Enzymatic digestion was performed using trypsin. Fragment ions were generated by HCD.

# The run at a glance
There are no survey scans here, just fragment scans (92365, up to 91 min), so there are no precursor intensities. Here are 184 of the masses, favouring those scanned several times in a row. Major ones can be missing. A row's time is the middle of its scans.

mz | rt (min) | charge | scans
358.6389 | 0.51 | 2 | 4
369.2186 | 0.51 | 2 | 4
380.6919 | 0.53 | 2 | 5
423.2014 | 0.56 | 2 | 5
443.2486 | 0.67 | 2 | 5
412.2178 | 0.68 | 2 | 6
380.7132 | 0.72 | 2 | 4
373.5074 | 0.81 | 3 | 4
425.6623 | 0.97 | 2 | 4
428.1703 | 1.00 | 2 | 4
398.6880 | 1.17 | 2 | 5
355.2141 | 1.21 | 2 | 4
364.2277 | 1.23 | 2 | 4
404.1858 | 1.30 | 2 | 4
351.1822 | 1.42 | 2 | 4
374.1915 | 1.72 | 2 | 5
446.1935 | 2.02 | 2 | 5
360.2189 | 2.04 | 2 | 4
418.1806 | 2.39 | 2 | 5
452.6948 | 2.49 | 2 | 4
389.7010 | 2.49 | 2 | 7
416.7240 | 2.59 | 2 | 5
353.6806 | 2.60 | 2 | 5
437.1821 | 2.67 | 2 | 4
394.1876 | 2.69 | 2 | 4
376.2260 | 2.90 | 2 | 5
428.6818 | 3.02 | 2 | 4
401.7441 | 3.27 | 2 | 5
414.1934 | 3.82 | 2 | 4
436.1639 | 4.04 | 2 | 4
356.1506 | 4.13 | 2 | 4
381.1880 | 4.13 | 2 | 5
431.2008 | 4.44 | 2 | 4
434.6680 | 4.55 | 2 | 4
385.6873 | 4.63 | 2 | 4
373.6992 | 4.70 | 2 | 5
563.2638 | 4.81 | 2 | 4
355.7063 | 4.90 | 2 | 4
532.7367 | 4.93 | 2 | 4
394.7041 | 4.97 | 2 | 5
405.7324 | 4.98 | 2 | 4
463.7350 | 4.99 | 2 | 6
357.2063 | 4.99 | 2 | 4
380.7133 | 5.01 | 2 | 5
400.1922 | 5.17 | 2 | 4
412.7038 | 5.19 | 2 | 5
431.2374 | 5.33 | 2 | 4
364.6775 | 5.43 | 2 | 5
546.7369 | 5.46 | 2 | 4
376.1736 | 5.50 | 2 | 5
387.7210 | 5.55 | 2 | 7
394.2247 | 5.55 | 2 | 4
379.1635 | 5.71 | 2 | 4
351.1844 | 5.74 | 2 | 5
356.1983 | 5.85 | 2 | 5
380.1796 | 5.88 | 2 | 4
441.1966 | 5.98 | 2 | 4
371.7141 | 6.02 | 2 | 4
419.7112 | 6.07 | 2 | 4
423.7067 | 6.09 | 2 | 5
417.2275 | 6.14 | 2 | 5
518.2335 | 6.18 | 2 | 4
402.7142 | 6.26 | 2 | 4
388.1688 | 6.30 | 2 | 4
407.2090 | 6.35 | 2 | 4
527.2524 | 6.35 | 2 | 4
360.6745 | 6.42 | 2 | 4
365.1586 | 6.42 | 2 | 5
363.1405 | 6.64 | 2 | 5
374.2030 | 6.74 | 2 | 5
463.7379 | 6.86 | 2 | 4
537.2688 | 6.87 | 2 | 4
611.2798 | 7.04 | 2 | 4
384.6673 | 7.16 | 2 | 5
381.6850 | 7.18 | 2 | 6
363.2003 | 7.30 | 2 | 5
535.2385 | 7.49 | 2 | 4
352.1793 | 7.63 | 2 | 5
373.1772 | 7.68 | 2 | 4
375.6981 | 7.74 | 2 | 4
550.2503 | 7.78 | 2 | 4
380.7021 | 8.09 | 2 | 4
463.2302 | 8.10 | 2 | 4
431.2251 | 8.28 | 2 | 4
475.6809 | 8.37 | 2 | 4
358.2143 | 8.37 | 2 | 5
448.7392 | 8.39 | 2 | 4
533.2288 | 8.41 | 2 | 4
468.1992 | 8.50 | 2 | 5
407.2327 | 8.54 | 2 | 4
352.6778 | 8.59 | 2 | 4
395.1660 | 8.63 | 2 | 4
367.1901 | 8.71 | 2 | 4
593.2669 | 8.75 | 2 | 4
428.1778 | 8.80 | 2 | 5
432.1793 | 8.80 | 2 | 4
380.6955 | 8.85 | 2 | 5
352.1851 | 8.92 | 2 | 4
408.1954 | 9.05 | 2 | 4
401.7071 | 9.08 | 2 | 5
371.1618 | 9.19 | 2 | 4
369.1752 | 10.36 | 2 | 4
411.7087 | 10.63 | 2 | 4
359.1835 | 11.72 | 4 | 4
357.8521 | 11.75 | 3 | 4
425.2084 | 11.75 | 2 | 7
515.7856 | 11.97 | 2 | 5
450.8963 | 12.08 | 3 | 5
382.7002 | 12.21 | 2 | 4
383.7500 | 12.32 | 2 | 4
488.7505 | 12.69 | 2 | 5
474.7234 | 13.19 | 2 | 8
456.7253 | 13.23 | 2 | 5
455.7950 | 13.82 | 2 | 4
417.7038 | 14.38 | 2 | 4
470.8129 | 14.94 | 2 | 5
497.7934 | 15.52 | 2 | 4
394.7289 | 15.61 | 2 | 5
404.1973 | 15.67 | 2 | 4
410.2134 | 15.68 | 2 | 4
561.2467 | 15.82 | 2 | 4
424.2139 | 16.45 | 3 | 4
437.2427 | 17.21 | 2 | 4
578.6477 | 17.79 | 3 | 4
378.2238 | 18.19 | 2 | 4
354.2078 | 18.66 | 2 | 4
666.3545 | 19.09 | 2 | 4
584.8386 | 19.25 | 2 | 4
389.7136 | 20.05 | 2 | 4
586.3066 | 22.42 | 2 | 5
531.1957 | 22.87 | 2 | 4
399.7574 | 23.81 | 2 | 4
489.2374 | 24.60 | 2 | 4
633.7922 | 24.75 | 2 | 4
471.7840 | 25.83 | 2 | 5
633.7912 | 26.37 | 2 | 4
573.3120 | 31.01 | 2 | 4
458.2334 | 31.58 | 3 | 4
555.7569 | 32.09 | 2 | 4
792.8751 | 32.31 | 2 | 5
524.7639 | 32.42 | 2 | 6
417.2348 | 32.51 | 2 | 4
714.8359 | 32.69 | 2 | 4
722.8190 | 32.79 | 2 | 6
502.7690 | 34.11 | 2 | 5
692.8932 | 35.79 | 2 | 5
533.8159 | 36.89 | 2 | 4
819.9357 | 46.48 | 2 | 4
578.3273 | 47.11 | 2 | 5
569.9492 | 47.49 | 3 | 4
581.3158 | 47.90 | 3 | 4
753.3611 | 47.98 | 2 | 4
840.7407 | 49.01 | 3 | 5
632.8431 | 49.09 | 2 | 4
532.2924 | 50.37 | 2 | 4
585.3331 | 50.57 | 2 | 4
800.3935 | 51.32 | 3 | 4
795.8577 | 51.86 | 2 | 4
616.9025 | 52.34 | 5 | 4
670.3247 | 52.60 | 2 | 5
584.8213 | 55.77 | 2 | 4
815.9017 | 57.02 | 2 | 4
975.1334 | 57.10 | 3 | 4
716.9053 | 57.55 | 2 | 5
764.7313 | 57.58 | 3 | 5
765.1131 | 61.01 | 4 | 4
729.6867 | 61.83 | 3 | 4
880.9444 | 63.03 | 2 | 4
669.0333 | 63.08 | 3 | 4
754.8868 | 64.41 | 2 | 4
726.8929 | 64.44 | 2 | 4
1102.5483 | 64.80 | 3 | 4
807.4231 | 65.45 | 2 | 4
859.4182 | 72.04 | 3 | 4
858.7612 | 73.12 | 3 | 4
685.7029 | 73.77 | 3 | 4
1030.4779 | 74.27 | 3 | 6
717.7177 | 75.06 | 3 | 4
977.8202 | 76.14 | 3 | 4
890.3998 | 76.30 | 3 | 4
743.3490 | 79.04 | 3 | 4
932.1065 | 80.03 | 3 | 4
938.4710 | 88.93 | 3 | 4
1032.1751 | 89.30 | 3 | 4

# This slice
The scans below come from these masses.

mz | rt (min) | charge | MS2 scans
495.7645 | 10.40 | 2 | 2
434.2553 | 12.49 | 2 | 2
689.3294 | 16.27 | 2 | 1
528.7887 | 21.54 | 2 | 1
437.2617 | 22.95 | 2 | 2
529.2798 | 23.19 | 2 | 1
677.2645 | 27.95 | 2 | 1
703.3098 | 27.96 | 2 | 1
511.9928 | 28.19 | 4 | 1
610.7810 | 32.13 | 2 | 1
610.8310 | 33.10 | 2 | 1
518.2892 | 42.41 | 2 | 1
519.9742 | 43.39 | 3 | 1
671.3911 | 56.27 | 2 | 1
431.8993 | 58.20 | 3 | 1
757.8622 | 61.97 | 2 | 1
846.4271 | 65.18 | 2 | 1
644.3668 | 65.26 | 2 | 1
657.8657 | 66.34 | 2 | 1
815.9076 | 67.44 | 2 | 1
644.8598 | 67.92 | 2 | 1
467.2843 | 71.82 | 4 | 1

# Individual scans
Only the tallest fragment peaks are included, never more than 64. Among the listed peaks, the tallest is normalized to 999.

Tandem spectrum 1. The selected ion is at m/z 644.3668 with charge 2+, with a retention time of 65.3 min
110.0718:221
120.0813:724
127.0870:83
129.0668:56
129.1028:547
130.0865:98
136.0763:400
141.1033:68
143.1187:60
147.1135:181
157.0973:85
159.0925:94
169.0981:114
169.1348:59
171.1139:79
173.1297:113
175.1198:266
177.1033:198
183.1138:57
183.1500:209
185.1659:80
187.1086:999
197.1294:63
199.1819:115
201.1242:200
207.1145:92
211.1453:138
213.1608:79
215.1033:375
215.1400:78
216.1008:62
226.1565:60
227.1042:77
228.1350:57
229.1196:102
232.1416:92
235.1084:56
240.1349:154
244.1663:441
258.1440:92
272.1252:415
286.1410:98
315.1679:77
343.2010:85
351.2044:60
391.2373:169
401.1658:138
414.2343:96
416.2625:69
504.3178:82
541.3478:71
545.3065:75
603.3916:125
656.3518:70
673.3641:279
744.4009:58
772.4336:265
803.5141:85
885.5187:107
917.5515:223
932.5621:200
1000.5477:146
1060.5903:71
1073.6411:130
Interpreted peaks: 147.1135 y1 +K | 244.1663 y2 +P | 391.2373 y3 +F | 504.3178 y4 +L | 603.3916 y5 +V | 803.5141 y7 +SI | 917.5515 y8 +N | 1073.6411 y10 +GV | 215.1033 b2 +DV | 272.1252 b3 +G | 129.1028 y1-H2O | 130.0865 y1-NH3 | 226.1565 y2-H2O | 187.1086 a2 | 315.1679 NSI internal | 414.2343 VNSI internal | 120.0813 imm. F
Proposed sequence: DVGVNSIVLFPK (high, 99%)

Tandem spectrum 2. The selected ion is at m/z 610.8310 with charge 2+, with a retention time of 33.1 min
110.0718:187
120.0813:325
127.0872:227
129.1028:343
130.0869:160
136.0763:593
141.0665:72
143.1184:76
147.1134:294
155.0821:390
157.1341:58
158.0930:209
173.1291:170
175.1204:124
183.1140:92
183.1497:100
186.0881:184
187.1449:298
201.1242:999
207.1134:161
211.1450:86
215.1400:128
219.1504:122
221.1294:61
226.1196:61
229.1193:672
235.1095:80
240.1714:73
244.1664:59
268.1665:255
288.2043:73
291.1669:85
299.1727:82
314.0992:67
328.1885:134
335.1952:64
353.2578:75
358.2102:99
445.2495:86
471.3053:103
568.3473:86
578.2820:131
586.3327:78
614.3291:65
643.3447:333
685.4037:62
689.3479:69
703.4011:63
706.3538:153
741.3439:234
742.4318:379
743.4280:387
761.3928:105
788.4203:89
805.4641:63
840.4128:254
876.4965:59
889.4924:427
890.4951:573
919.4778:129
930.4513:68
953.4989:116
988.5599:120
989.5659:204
Interpreted peaks: 147.1134 y1 +K | 291.1669 y3 +GS | 578.2820 y6 +GTE | 741.3439 y7 +Y | 840.4128 y8 +V | 953.4989 y9 +I | 155.0821 b2 +GP | 268.1665 b3 +L | 129.1028 y1-H2O | 130.0869 y1-NH3 | 127.0872 a2 | 240.1714 a3 | 136.0763 imm. Y
Proposed sequence: GPLIVYGTEGSK (high, 99%)

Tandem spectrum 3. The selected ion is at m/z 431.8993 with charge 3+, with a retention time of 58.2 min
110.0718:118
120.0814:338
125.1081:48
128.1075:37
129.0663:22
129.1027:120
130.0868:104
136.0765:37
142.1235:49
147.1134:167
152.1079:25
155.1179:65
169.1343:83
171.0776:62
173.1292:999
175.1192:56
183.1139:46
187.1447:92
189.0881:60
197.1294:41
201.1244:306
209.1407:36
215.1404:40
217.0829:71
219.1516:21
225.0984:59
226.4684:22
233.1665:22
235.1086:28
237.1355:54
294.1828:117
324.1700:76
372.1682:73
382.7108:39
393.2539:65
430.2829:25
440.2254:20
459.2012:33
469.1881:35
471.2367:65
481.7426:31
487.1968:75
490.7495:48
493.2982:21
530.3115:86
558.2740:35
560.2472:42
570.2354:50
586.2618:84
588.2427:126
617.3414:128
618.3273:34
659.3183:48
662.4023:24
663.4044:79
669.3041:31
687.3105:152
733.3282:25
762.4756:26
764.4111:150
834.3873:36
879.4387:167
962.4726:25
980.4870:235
Interpreted peaks: 147.1134 y1 +K | 294.1828 y2 +F | 393.2539 y3 +V | 197.1294 y3^2 | 530.3115 y4 +H | 617.3414 y5 +S | 764.4111 y6 +F | 382.7108 y6^2 | 879.4387 y7 +D | 440.2254 y7^2 | 980.4870 y8 +T | 490.7495 y8^2 | 201.1244 b2 +LS | 129.1027 y1-H2O | 130.0868 y1-NH3 | 962.4726 y8-H2O | 481.7426 y8-H2O^2 | 183.1139 b2-H2O | 173.1292 a2 | 187.1447 LT-CO internal | 189.0881 TD-CO internal | 209.1407 HV-CO internal | 215.1404 LT internal | 217.0829 TD internal | 225.0984 SH internal | 235.1086 FS internal | 237.1355 HV internal | 324.1700 SHV internal | 372.1682 FSH internal | 471.2367 FSHV internal | 487.1968 DFSH internal | 110.0718 imm. H | 120.0814 imm. F
Proposed sequence: LSLTDFSHVFK (high, 99%)

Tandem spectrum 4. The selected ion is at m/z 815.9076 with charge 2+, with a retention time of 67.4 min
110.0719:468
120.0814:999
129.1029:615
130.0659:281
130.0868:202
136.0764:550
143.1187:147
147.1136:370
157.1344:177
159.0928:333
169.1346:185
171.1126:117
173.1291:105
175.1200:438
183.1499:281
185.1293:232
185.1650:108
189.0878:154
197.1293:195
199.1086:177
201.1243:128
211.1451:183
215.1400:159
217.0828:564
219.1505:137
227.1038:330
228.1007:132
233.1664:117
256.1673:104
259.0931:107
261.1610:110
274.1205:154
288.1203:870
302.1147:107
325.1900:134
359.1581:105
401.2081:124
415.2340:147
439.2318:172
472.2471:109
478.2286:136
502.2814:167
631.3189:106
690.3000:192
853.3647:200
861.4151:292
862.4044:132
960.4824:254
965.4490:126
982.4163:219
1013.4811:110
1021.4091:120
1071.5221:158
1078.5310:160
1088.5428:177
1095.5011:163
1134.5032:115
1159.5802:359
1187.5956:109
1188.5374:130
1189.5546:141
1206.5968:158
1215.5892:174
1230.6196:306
Interpreted peaks: 147.1136 y1 +K | 502.2814 y4 +HFA | 631.3189 y5 +E | 861.4151 y7 +TE | 960.4824 y8 +V | 1088.5428 y9 +Q | 1159.5802 y10 +A | 1230.6196 y11 +A | 217.0828 b2 +SE | 288.1203 b3 +A | 401.2081 b4 +L | 472.2471 b5 +A | 129.1029 y1-H2O | 130.0868 y1-NH3 | 201.1243 y2-NH3 | 1071.5221 y9-NH3 | 189.0878 a2 | 157.1344 AL-CO internal | 185.1293 AL internal | 256.1673 ALA internal | 259.0931 EE internal | 110.0719 imm. H | 120.0814 imm. F
Proposed sequence: SEALAAQVTEEHFAK (high, 99%)

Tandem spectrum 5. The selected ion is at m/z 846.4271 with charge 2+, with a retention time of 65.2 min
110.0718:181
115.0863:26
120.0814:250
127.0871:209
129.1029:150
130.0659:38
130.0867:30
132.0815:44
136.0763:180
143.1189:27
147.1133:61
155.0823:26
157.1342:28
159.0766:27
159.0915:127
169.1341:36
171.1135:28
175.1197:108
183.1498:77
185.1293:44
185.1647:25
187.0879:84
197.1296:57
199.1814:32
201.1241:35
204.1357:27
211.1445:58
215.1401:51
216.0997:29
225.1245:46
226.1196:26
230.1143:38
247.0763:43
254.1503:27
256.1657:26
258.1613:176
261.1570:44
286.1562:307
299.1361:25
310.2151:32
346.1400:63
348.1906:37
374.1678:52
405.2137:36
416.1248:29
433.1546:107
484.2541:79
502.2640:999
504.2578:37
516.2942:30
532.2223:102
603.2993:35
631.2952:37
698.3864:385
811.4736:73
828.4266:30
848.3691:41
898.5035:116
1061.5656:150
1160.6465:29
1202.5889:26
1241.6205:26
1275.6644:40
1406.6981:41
Interpreted peaks: 147.1133 y1 +K | 204.1357 y2 +G | 261.1570 y3 +G | 348.1906 y4 +S | 405.2137 y5 +G | 502.2640 y6 +P | 698.3864 y8 +PV | 811.4736 y9 +L | 898.5035 y10 +S | 1061.5656 y11 +Y | 1160.6465 y12 +V | 1275.6644 y13 +D | 1406.6981 y14 +M | 286.1562 b2 +VW | 532.2223 b4 +MD | 631.2952 b5 +V | 129.1029 y1-H2O | 130.0867 y1-NH3 | 484.2541 y6-H2O | 258.1613 a2 | 603.2993 a5 | 127.0871 PG-CO internal | 155.0823 PG internal | 169.1341 PV-CO internal | 183.1498 LP-CO internal | 197.1296 PV internal | 201.1241 SL internal | 211.1445 LP internal | 247.0763 MD internal | 254.1503 VPG internal | 299.1361 PGSG internal | 310.2151 LPV internal | 433.1546 WMD internal | 136.0763 imm. Y | 159.0915 imm. W
Proposed sequence: VWMDVYSLPVPGSGGK (high, 99%)

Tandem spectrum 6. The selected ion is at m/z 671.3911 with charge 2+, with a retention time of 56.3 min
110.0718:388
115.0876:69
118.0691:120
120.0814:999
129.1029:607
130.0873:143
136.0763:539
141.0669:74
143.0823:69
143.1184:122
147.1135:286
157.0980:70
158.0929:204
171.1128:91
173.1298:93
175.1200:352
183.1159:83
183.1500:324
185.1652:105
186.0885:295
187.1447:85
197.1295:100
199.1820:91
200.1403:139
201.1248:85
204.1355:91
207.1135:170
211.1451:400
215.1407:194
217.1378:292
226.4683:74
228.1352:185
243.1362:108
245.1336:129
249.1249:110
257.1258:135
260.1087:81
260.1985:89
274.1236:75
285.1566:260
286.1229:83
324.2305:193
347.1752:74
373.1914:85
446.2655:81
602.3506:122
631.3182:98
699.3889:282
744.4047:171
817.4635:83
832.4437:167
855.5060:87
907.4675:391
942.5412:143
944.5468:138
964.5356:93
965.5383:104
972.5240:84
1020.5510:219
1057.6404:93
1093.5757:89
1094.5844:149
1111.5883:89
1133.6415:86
Interpreted peaks: 147.1135 y1 +K | 204.1355 y2 +G | 446.2655 y4 +LE | 602.3506 y6 +GV | 944.5468 y9 +TLQ | 1057.6404 y10 +I | 186.0885 b2 +NA | 285.1566 b3 +V | 129.1029 y1-H2O | 130.0873 y1-NH3 | 158.0929 a2
Proposed sequence: NAVITLQGVLEGK (high, 99%)

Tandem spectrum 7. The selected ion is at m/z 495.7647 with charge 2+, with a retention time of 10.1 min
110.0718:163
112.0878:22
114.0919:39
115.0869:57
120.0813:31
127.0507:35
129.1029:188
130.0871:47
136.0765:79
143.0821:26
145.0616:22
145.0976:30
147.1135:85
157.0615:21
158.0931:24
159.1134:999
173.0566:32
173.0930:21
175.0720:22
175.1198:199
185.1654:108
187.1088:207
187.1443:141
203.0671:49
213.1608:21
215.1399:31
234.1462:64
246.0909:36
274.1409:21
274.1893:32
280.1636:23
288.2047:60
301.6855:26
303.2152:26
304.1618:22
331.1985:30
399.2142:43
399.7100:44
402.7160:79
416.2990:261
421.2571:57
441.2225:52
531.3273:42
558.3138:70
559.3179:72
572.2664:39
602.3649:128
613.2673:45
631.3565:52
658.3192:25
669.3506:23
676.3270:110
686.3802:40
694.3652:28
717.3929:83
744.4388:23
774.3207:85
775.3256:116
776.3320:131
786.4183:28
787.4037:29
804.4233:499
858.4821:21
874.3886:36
Interpreted peaks: 147.1135 y1 +K | 303.2152 y2 +R | 416.2990 y3 +I | 531.3273 y4 +D | 602.3649 y5 +A | 301.6855 y5^2 | 717.3929 y6 +D | 804.4233 y7 +S | 402.7160 y7^2 | 187.1088 b2 +SV | 274.1409 b3 +S | 129.1029 y1-H2O | 130.0871 y1-NH3 | 786.4183 y7-H2O | 787.4037 y7-NH3 | 159.1134 a2 | 175.0720 SD-CO internal | 203.0671 SD internal | 112.0878 imm. R-NH3
Proposed sequence: SVSDADIRK (high, 99%)
Likely also present: MNIGSRPSK, 2+, precursor 495.26. Ions: 234.1462 y2 | 246.0909 b2 | 331.1985 y3 | 631.3565 y6 | 744.4388 y7 | 858.4821 y8

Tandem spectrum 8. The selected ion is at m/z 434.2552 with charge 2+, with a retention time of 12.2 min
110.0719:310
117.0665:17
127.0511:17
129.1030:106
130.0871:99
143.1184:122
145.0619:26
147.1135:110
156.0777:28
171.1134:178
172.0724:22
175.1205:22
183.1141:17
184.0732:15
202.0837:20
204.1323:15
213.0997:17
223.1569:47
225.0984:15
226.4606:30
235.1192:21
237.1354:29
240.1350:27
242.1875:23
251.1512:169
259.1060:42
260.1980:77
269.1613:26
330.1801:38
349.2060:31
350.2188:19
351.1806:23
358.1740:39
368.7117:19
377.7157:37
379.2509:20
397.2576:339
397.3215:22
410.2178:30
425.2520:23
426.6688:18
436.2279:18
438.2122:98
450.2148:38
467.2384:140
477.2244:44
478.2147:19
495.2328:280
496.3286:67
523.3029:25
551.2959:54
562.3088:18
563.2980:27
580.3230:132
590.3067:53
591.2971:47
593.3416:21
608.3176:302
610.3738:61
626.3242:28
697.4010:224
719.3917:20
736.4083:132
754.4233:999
Interpreted peaks: 147.1135 y1 +K | 260.1980 y2 +L | 397.2576 y3 +H | 496.3286 y4 +V | 610.3738 y5 +N | 697.4010 y6 +S | 349.2060 y6^2 | 754.4233 y7 +G | 377.7157 y7^2 | 171.1134 b2 +IG | 608.3176 b6 | 129.1030 y1-H2O | 130.0871 y1-NH3 | 242.1875 y2-H2O | 593.3416 y5-NH3 | 736.4083 y7-H2O | 368.7117 y7-H2O^2 | 240.1350 b3-H2O | 590.3067 b6-H2O | 591.2971 b6-NH3 | 143.1184 a2 | 580.3230 a6 | 425.2520 precursor-H2O^2 | 117.0665 GS-CO internal | 127.0511 GS-H2O internal | 145.0619 GS internal | 184.0732 SN-H2O internal | 202.0837 SN internal | 223.1569 HL-CO internal | 237.1354 VH internal | 251.1512 HL internal | 259.1060 GSN internal | 350.2188 VHL internal | 351.1806 NVH internal | 358.1740 GSNV internal | 438.2122 SNVH internal | 110.0719 imm. H
Proposed sequence: IGSNVHLK (high, 99%)

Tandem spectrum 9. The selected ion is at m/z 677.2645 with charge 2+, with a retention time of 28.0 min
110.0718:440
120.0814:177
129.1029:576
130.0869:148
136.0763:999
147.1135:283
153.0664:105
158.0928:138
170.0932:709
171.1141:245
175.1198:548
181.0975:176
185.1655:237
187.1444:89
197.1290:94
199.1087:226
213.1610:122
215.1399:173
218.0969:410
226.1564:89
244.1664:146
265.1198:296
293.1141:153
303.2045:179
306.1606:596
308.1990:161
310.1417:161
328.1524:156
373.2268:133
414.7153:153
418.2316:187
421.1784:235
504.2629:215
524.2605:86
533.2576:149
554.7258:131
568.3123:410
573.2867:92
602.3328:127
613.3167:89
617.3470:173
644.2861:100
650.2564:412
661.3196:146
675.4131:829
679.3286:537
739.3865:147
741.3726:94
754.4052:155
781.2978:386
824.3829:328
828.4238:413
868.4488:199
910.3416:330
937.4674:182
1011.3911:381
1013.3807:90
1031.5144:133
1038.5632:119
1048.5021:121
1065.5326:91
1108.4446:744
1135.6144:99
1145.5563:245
Interpreted peaks: 175.1198 y1 +R | 306.1606 y2 +M | 650.2564 y6 | 781.2978 y7 +M | 910.3416 y8 +E | 1011.3911 y9 +T | 1108.4446 y10 +P | 554.7258 y10^2 | 158.0928 y1-NH3 | 218.0969 a2 | 310.1417 PTE-H2O internal | 328.1524 PTE internal
Proposed sequence: NMPTEMGGDDMR (high, 99%)

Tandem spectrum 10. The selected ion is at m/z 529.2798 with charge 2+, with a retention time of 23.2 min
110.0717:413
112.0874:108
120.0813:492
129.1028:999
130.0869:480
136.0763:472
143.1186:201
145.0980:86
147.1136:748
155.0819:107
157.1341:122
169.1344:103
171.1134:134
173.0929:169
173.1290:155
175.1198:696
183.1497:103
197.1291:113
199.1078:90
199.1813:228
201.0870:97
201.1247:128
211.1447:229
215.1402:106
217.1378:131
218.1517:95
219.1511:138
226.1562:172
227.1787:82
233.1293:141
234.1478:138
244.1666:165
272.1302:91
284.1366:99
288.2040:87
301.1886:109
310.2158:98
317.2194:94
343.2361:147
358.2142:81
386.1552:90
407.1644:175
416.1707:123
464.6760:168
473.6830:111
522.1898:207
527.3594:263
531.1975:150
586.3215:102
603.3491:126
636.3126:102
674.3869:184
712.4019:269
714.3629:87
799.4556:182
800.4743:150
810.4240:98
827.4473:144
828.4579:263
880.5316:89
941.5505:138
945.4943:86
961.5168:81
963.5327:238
Interpreted peaks: 147.1136 y1 +K | 301.1886 y3 +PG | 358.2142 y4 +G | 586.3215 y6 +IN[+0.9840] | 173.0929 b2 +AT | 129.1028 y1-H2O | 130.0869 y1-NH3 | 155.0819 b2-H2O | 145.0980 a2
Proposed sequence: ATDAIIN[+0.9840]GPGK (medium, 80%)

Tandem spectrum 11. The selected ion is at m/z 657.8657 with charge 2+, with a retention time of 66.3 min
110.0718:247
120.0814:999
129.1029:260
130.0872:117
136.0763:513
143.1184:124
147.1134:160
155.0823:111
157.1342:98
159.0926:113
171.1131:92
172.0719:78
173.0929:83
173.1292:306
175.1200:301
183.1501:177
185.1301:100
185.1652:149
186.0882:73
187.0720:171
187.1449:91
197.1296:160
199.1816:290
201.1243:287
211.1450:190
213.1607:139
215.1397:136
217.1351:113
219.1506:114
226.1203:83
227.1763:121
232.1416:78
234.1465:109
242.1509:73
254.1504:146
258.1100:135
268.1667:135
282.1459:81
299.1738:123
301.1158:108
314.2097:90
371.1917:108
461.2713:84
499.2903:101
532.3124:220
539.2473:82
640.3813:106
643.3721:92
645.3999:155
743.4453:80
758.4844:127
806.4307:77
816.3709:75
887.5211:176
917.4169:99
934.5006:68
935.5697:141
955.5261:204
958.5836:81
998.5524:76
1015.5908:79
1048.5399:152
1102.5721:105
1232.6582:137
Interpreted peaks: 147.1134 y1 +K | 234.1465 y2 +S | 461.2713 y4 +NL | 532.3124 y5 +A | 645.3999 y6 +I | 758.4844 y7 +L | 887.5211 y8 +E | 1015.5908 y9 +Q | 187.0720 b2 +EG | 129.1029 y1-H2O | 130.0872 y1-NH3 | 998.5524 y9-NH3 | 499.2903 y9-H2O^2 | 282.1459 b3-H2O | 539.2473 b5-H2O
Proposed sequence: EGIQELIANLSK (high, 99%)

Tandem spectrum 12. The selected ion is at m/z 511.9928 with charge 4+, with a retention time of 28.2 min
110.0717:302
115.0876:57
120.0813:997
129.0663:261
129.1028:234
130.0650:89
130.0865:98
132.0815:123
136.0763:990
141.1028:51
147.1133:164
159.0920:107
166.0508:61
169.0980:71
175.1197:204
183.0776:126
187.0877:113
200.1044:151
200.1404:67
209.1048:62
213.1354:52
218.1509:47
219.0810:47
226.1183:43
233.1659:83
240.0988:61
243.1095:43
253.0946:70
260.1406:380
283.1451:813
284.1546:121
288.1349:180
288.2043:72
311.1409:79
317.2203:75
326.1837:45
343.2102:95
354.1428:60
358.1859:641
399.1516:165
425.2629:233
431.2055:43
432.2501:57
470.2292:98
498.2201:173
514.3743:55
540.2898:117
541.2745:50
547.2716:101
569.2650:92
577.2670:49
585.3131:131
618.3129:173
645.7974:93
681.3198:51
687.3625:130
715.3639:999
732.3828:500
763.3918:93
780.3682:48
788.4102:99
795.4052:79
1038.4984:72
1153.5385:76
Interpreted peaks: 175.1197 y1 +R | 288.2043 y2 +L | 425.2629 y3 +H | 213.1354 y3^2 | 540.2898 y4 +D | 687.3625 y5 +F | 788.4102 y6 +T | 1038.4984 y8 +SY | 1153.5385 y9 +D | 577.2670 y9^2 | 645.7974 y10^2 +H | 681.3198 y11^2 +A | 200.1044 b2 +AQ | 183.0776 b2-NH3 | 311.1409 b3-H2O | 110.0717 imm. H | 120.0813 imm. F | 136.0763 imm. Y
Proposed sequence: AQEQNLAHDSYTFDHLR (high, 99%)

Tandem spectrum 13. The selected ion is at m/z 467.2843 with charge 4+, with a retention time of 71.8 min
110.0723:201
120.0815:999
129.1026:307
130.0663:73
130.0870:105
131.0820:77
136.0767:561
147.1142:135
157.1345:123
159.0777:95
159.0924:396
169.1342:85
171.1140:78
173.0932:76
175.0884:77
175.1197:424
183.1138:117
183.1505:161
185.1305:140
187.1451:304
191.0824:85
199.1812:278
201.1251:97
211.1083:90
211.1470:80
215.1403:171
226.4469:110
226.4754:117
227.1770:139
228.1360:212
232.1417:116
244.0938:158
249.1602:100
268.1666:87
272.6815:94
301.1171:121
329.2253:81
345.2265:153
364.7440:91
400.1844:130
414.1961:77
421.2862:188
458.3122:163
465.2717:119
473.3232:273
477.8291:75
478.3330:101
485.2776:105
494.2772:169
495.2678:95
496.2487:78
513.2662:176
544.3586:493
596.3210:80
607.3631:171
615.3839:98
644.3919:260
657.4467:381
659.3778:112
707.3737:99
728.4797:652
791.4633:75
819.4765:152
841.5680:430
Interpreted peaks: 175.1197 y1 +R | 473.3232 y4 +GLK | 544.3586 y5 +A | 272.6815 y5^2 | 657.4467 y6 +L | 329.2253 y6^2 | 728.4797 y7 +A | 364.7440 y7^2 | 841.5680 y8 +L | 421.2862 y8^2 | 477.8291 y9^2 +L | 228.1360 b2 +LN | 414.1961 b4 +EG | 513.2662 b5 +V | 211.1083 b2-NH3 | 496.2487 b5-NH3 | 485.2776 a5 | 301.1171 NEG internal | 400.1844 NEGV internal
Proposed sequence: LNEGVVQATLLALAGLKR (high, 99%)
Likely also present: HSIGVLFWLLGR, 3+, precursor 466.61. Ions: 232.1417 y2 | 345.2265 y3 | 458.3122 y4 | 494.2772 b5 | 607.3631 b6 | 644.3919 y5 | 791.4633 y6

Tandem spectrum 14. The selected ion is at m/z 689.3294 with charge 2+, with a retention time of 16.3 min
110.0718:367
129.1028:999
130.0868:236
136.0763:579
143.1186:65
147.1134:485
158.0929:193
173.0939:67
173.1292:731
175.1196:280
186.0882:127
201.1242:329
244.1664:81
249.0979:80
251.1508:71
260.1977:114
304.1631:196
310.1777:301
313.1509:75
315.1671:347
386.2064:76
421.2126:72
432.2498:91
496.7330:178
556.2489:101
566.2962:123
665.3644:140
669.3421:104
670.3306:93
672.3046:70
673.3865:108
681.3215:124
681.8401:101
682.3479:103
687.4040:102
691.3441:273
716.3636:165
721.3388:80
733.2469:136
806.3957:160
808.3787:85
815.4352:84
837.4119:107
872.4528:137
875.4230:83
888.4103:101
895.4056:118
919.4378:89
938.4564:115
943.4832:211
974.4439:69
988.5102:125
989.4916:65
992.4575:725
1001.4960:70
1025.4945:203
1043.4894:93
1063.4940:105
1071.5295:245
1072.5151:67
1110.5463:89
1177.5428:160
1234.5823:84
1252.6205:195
Interpreted peaks: 147.1134 y1 +K | 260.1977 y2 +L | 432.2498 y4 +GD | 721.3388 y7 +SSD | 808.3787 y8 +S | 895.4056 y9 +S | 992.4575 y10 +P | 496.7330 y10^2 | 1063.4940 y11 +A | 1177.5428 y12 +N | 201.1242 b2 +TV | 315.1671 b3 +N | 386.2064 b4 +A | 129.1028 y1-H2O | 130.0868 y1-NH3 | 974.4439 y10-H2O | 173.1292 a2
Proposed sequence: TVNAPSSSSDGDLK (high, 99%)

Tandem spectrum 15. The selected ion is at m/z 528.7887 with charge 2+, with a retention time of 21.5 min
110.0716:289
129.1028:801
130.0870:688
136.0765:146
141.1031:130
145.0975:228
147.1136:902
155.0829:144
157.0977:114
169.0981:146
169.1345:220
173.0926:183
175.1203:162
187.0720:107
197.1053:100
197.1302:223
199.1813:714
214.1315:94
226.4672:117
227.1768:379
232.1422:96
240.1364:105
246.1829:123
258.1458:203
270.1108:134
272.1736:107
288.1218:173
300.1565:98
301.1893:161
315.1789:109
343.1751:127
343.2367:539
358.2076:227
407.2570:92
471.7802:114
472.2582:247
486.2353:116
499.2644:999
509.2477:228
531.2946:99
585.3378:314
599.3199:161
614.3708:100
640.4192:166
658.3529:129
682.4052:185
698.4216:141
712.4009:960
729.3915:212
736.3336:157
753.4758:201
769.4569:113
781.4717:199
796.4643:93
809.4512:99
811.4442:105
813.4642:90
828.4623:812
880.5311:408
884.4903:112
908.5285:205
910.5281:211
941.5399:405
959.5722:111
Interpreted peaks: 147.1136 y1 +K | 301.1893 y3 +PG | 358.2076 y4 +G | 472.2582 y5 +N | 585.3378 y6 +I | 698.4216 y7 +I | 769.4569 y8 +A | 884.4903 y9 +D | 173.0926 b2 +AT | 288.1218 b3 +D | 129.1028 y1-H2O | 130.0870 y1-NH3 | 155.0829 b2-H2O | 270.1108 b3-H2O | 145.0975 a2 | 300.1565 DAI internal
Proposed sequence: ATDAIINGPGK (high, 99%)
Likely also present: ILVDRDPVK, 2+, precursor 527.82. Ions: 227.1768 b2 | 246.1829 y2 | 343.2367 y3 | 712.4009 b6 | 729.3915 y6 | 809.4512 b7 | 828.4623 y7 | 908.5285 b8 | 941.5399 y8

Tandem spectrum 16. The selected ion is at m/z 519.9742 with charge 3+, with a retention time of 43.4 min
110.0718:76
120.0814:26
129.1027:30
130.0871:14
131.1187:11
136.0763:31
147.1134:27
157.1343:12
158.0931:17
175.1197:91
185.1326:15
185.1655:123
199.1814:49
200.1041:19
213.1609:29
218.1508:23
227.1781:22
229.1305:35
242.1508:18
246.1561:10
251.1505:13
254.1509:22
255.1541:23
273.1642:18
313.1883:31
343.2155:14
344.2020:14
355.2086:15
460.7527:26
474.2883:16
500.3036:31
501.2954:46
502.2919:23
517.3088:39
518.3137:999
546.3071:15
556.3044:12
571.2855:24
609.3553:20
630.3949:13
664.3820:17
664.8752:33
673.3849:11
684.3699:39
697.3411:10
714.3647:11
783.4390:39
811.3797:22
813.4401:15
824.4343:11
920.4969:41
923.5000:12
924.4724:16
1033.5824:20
Interpreted peaks: 147.1134 y1 +K | 218.1508 y2 +A | 355.2086 y3 +H | 571.2855 y5 +SE | 684.3699 y6 +I | 783.4390 y7 +V | 920.4969 y8 +H | 460.7527 y8^2 | 1033.5824 y9 +L | 609.3553 y11^2 +AI | 673.3849 y12^2 +Q | 213.1609 b2 +VL | 129.1027 y1-H2O | 130.0871 y1-NH3 | 664.3820 y12-H2O^2 | 664.8752 y12-NH3^2 | 185.1655 a2 | 313.1883 LQA internal | 110.0718 imm. H
Proposed sequence: VLQAILHVISEHAK (high, 99%)

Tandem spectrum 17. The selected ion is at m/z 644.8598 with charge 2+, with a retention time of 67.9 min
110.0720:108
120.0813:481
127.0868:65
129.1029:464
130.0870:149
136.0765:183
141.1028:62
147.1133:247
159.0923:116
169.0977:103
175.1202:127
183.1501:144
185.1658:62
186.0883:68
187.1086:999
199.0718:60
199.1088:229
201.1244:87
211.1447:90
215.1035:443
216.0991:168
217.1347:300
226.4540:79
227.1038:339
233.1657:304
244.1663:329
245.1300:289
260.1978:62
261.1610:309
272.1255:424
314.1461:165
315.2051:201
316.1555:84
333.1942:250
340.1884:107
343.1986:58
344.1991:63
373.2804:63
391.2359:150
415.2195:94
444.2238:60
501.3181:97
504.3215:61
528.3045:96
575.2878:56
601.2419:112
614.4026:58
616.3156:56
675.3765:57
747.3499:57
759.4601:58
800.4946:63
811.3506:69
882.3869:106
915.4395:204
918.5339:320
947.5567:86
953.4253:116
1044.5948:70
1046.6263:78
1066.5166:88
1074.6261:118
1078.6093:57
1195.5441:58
Compared with scan 1, this peptide measures about 0.99 Da heavier. The peaks in common include that scan's b2, b3, y1, y2, y3 and y4. Shifted by that mass: scan 1's y8 to 918.5339, y10 to 1074.6261.
Interpreted peaks: 147.1133 y1 +K | 244.1663 y2 +P | 391.2359 y3 +F | 504.3215 y4 +L | 918.5339 y8 | 1074.6261 y10 +GV | 215.1035 b2 +DV | 272.1255 b3 +G | 129.1029 y1-H2O | 130.0870 y1-NH3 | 187.1086 a2 | 415.2195 VN[+0.9840]SI internal | 120.0813 imm. F
Proposed sequence: DVGVN[+0.9840]SIVLFPK (fairly high, 95%)

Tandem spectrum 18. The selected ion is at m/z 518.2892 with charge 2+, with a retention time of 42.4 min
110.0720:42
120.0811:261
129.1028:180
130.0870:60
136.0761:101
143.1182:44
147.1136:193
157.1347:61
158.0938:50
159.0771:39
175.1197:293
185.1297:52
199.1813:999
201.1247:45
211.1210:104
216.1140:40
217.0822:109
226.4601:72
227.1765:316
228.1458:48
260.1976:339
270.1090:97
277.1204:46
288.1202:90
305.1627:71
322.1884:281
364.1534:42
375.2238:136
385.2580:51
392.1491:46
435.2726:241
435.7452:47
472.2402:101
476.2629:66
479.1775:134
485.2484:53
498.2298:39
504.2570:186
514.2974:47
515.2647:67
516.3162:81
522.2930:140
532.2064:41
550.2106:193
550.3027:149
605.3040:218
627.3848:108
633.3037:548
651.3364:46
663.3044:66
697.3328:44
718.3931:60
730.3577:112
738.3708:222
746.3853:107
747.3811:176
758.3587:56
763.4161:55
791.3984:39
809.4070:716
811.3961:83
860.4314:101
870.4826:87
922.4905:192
Interpreted peaks: 147.1136 y1 +K | 260.1976 y2 +I | 375.2238 y3 +D | 522.2930 y4 +F | 651.3364 y5 +E | 738.3708 y6 +S | 809.4070 y7 +A | 922.4905 y8 +L | 227.1765 b2 +IL | 129.1028 y1-H2O | 130.0870 y1-NH3 | 791.3984 y7-H2O | 199.1813 a2 | 157.1347 LA-CO internal | 159.0771 AS internal | 185.1297 LA internal | 217.0822 SE internal | 270.1090 ASE-H2O internal | 277.1204 EF internal | 288.1202 ASE internal | 364.1534 SEF internal | 392.1491 EFD internal | 479.1775 SEFD internal | 120.0811 imm. F
Proposed sequence: ILASEFDIK (high, 99%)

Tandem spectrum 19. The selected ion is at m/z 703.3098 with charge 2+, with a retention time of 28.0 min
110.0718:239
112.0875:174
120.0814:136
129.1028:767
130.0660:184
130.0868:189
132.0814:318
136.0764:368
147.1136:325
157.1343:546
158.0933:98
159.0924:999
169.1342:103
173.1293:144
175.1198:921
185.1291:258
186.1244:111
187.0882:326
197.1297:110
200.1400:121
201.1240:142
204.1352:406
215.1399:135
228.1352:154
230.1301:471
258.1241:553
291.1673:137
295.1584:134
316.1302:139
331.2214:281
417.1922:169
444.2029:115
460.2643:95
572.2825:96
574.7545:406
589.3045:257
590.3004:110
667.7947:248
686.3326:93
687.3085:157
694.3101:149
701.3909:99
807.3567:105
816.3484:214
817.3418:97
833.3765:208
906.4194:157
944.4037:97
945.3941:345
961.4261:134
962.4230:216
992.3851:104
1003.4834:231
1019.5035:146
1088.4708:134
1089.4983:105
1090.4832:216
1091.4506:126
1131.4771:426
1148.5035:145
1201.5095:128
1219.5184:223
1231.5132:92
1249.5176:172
Interpreted peaks: 175.1198 y1 +R | 331.2214 y2 +R | 460.2643 y3 +E | 589.3045 y4 +E | 833.3765 y6 +ED | 417.1922 y6^2 | 962.4230 y7 +E | 1148.5035 y8 +W | 574.7545 y8^2 | 667.7947 y9^2 +W | 258.1241 b2 +AW | 444.2029 b3 +W | 1231.5132 b9 | 158.0933 y1-NH3 | 572.2825 y4-NH3 | 686.3326 y5-H2O | 687.3085 y5-NH3 | 816.3484 y6-NH3 | 944.4037 y7-H2O | 945.3941 y7-NH3 | 1131.4771 y8-NH3 | 230.1301 a2 | 694.3101 precursor-H2O^2 | 316.1302 WE internal | 112.0875 imm. R-NH3 | 159.0924 imm. W
Proposed sequence: AWWEEDEERR (high, 99%)

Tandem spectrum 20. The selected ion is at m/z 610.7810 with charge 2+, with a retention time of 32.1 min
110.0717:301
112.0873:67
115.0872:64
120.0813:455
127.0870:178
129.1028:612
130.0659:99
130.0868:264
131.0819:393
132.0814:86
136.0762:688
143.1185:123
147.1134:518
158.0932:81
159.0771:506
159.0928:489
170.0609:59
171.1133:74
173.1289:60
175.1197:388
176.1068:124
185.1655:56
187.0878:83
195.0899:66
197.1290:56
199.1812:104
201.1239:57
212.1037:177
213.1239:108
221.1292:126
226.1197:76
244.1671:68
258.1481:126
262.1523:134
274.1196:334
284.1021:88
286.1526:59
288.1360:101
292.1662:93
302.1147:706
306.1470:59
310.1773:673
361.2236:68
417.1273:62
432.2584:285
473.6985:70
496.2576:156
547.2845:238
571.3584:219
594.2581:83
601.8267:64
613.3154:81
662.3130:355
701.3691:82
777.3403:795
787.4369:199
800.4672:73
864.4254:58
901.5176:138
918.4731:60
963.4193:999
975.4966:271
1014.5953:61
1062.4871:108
Interpreted peaks: 175.1197 y1 +R | 262.1523 y2 +S | 361.2236 y3 +V | 432.2584 y4 +A | 547.2845 y5 +D | 662.3130 y6 +D | 777.3403 y7 +D | 963.4193 y8 +W | 1062.4871 y9 +V | 159.0771 b2 +SA | 258.1481 b3 +V | 158.0932 y1-NH3 | 473.6985 y8-NH3^2 | 131.0819 a2 | 417.1273 DDDA internal | 112.0873 imm. R-NH3 | 159.0928 imm. W
Proposed sequence: SAVWDDDAVSR (high, 99%)

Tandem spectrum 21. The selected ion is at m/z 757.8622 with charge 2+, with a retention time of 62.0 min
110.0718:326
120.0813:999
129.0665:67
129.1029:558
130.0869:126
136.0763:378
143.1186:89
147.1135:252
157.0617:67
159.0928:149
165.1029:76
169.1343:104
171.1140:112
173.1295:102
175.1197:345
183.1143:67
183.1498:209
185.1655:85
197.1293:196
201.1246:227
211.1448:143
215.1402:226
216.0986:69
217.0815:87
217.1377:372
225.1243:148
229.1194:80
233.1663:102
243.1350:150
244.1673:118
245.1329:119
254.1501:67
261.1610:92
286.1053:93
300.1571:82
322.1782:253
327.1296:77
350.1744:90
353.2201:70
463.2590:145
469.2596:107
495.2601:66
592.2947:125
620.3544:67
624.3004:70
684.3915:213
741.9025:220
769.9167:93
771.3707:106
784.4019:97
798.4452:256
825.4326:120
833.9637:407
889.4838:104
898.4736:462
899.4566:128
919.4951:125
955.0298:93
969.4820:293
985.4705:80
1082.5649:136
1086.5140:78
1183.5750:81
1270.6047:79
Interpreted peaks: 147.1135 y1 +K | 495.2601 y4 +FNS | 624.3004 y5 +E | 771.3707 y6 +F | 985.4705 y8 +DV | 1086.5140 y9 +T | 1183.5750 y10 +P | 592.2947 y10^2 | 1270.6047 y11 +S | 245.1329 b2 +MI | 129.1029 y1-H2O | 130.0869 y1-NH3 | 217.1377 a2 | 120.0813 imm. F
Proposed sequence: MISPTDVFEFNSK (high, 99%)

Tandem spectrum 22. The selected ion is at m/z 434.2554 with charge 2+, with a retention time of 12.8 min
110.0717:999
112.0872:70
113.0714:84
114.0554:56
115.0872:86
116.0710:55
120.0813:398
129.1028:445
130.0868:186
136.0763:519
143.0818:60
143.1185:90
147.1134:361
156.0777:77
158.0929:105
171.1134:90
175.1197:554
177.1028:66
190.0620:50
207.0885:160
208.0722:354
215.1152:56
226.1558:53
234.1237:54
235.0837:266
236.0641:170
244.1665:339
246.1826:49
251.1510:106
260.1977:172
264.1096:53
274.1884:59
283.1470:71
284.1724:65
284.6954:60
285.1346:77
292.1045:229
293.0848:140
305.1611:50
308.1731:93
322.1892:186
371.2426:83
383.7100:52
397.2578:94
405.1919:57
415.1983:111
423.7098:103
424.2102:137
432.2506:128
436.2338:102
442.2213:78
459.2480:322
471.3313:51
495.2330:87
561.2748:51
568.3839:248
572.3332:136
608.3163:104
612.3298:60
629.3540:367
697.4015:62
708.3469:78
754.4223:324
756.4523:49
Same precursor as scan 8. Shared peaks include that scan's b2, b6, y1, y2, y3, y6 and y7.
Interpreted peaks: 147.1134 y1 +K | 260.1977 y2 +L | 397.2578 y3 +H | 697.4015 y6 +SNV | 754.4223 y7 +G | 171.1134 b2 +IG | 608.3163 b6 | 129.1028 y1-H2O | 130.0868 y1-NH3 | 143.1185 a2 | 110.0717 imm. H
Proposed sequence: IGSNVHLK (high, 99%)

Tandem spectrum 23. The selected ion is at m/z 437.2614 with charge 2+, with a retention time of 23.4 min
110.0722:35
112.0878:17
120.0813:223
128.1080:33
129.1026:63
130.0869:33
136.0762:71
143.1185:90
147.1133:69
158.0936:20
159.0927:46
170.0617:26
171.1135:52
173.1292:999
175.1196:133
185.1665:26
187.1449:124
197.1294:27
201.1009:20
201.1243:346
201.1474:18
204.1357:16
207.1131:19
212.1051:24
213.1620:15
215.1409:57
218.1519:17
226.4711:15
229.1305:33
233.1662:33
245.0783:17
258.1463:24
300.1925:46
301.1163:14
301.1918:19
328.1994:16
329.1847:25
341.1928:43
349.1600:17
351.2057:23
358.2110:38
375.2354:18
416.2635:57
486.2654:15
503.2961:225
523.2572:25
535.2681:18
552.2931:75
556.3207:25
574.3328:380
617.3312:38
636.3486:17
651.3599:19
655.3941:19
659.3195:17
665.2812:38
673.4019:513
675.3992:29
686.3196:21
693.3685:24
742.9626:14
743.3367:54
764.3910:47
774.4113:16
Interpreted peaks: 175.1196 y1 +R | 416.2635 y4 +GIA | 503.2961 y5 +S | 574.3328 y6 +A | 673.4019 y7 +V | 201.1243 b2 +SI | 300.1925 b3 +V | 158.0936 y1-NH3 | 229.1305 y2-NH3 | 486.2654 y5-NH3 | 556.3207 y6-H2O | 655.3941 y7-H2O | 328.1994 y7-H2O^2 | 173.1292 a2 | 143.1185 VA-CO internal | 171.1135 VA internal | 185.1665 IV-CO internal | 213.1620 IV internal | 258.1463 VAS internal | 329.1847 ASGI internal | 112.0878 imm. R-NH3
Proposed sequence: SIVASGIAR (low, 50%) / SIVASGLAR (low, 50%)

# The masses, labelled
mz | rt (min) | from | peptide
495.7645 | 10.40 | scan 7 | SVSDADIRK
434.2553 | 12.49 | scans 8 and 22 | IGSNVHLK
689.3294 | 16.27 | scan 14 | TVNAPSSSSDGDLK
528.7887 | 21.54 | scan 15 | ATDAIINGPGK
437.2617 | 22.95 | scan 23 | SIVASGIAR (I or L uncertain)
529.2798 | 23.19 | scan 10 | ATDAIIN[+0.9840]GPGK (uncertain)
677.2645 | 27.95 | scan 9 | NMPTEMGGDDMR
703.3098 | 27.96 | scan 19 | AWWEEDEERR
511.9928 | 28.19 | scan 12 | AQEQNLAHDSYTFDHLR
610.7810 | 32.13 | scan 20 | SAVWDDDAVSR
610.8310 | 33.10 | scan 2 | GPLIVYGTEGSK
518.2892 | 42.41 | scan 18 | ILASEFDIK
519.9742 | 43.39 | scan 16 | VLQAILHVISEHAK
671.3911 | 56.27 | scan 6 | NAVITLQGVLEGK
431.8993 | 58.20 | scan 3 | LSLTDFSHVFK
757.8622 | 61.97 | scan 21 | MISPTDVFEFNSK
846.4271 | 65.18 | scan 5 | VWMDVYSLPVPGSGGK
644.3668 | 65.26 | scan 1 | DVGVNSIVLFPK
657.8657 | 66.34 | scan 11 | EGIQELIANLSK
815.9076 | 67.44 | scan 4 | SEALAAQVTEEHFAK
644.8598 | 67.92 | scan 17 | DVGVN[+0.9840]SIVLFPK
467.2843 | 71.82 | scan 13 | LNEGVVQATLLALAGLKR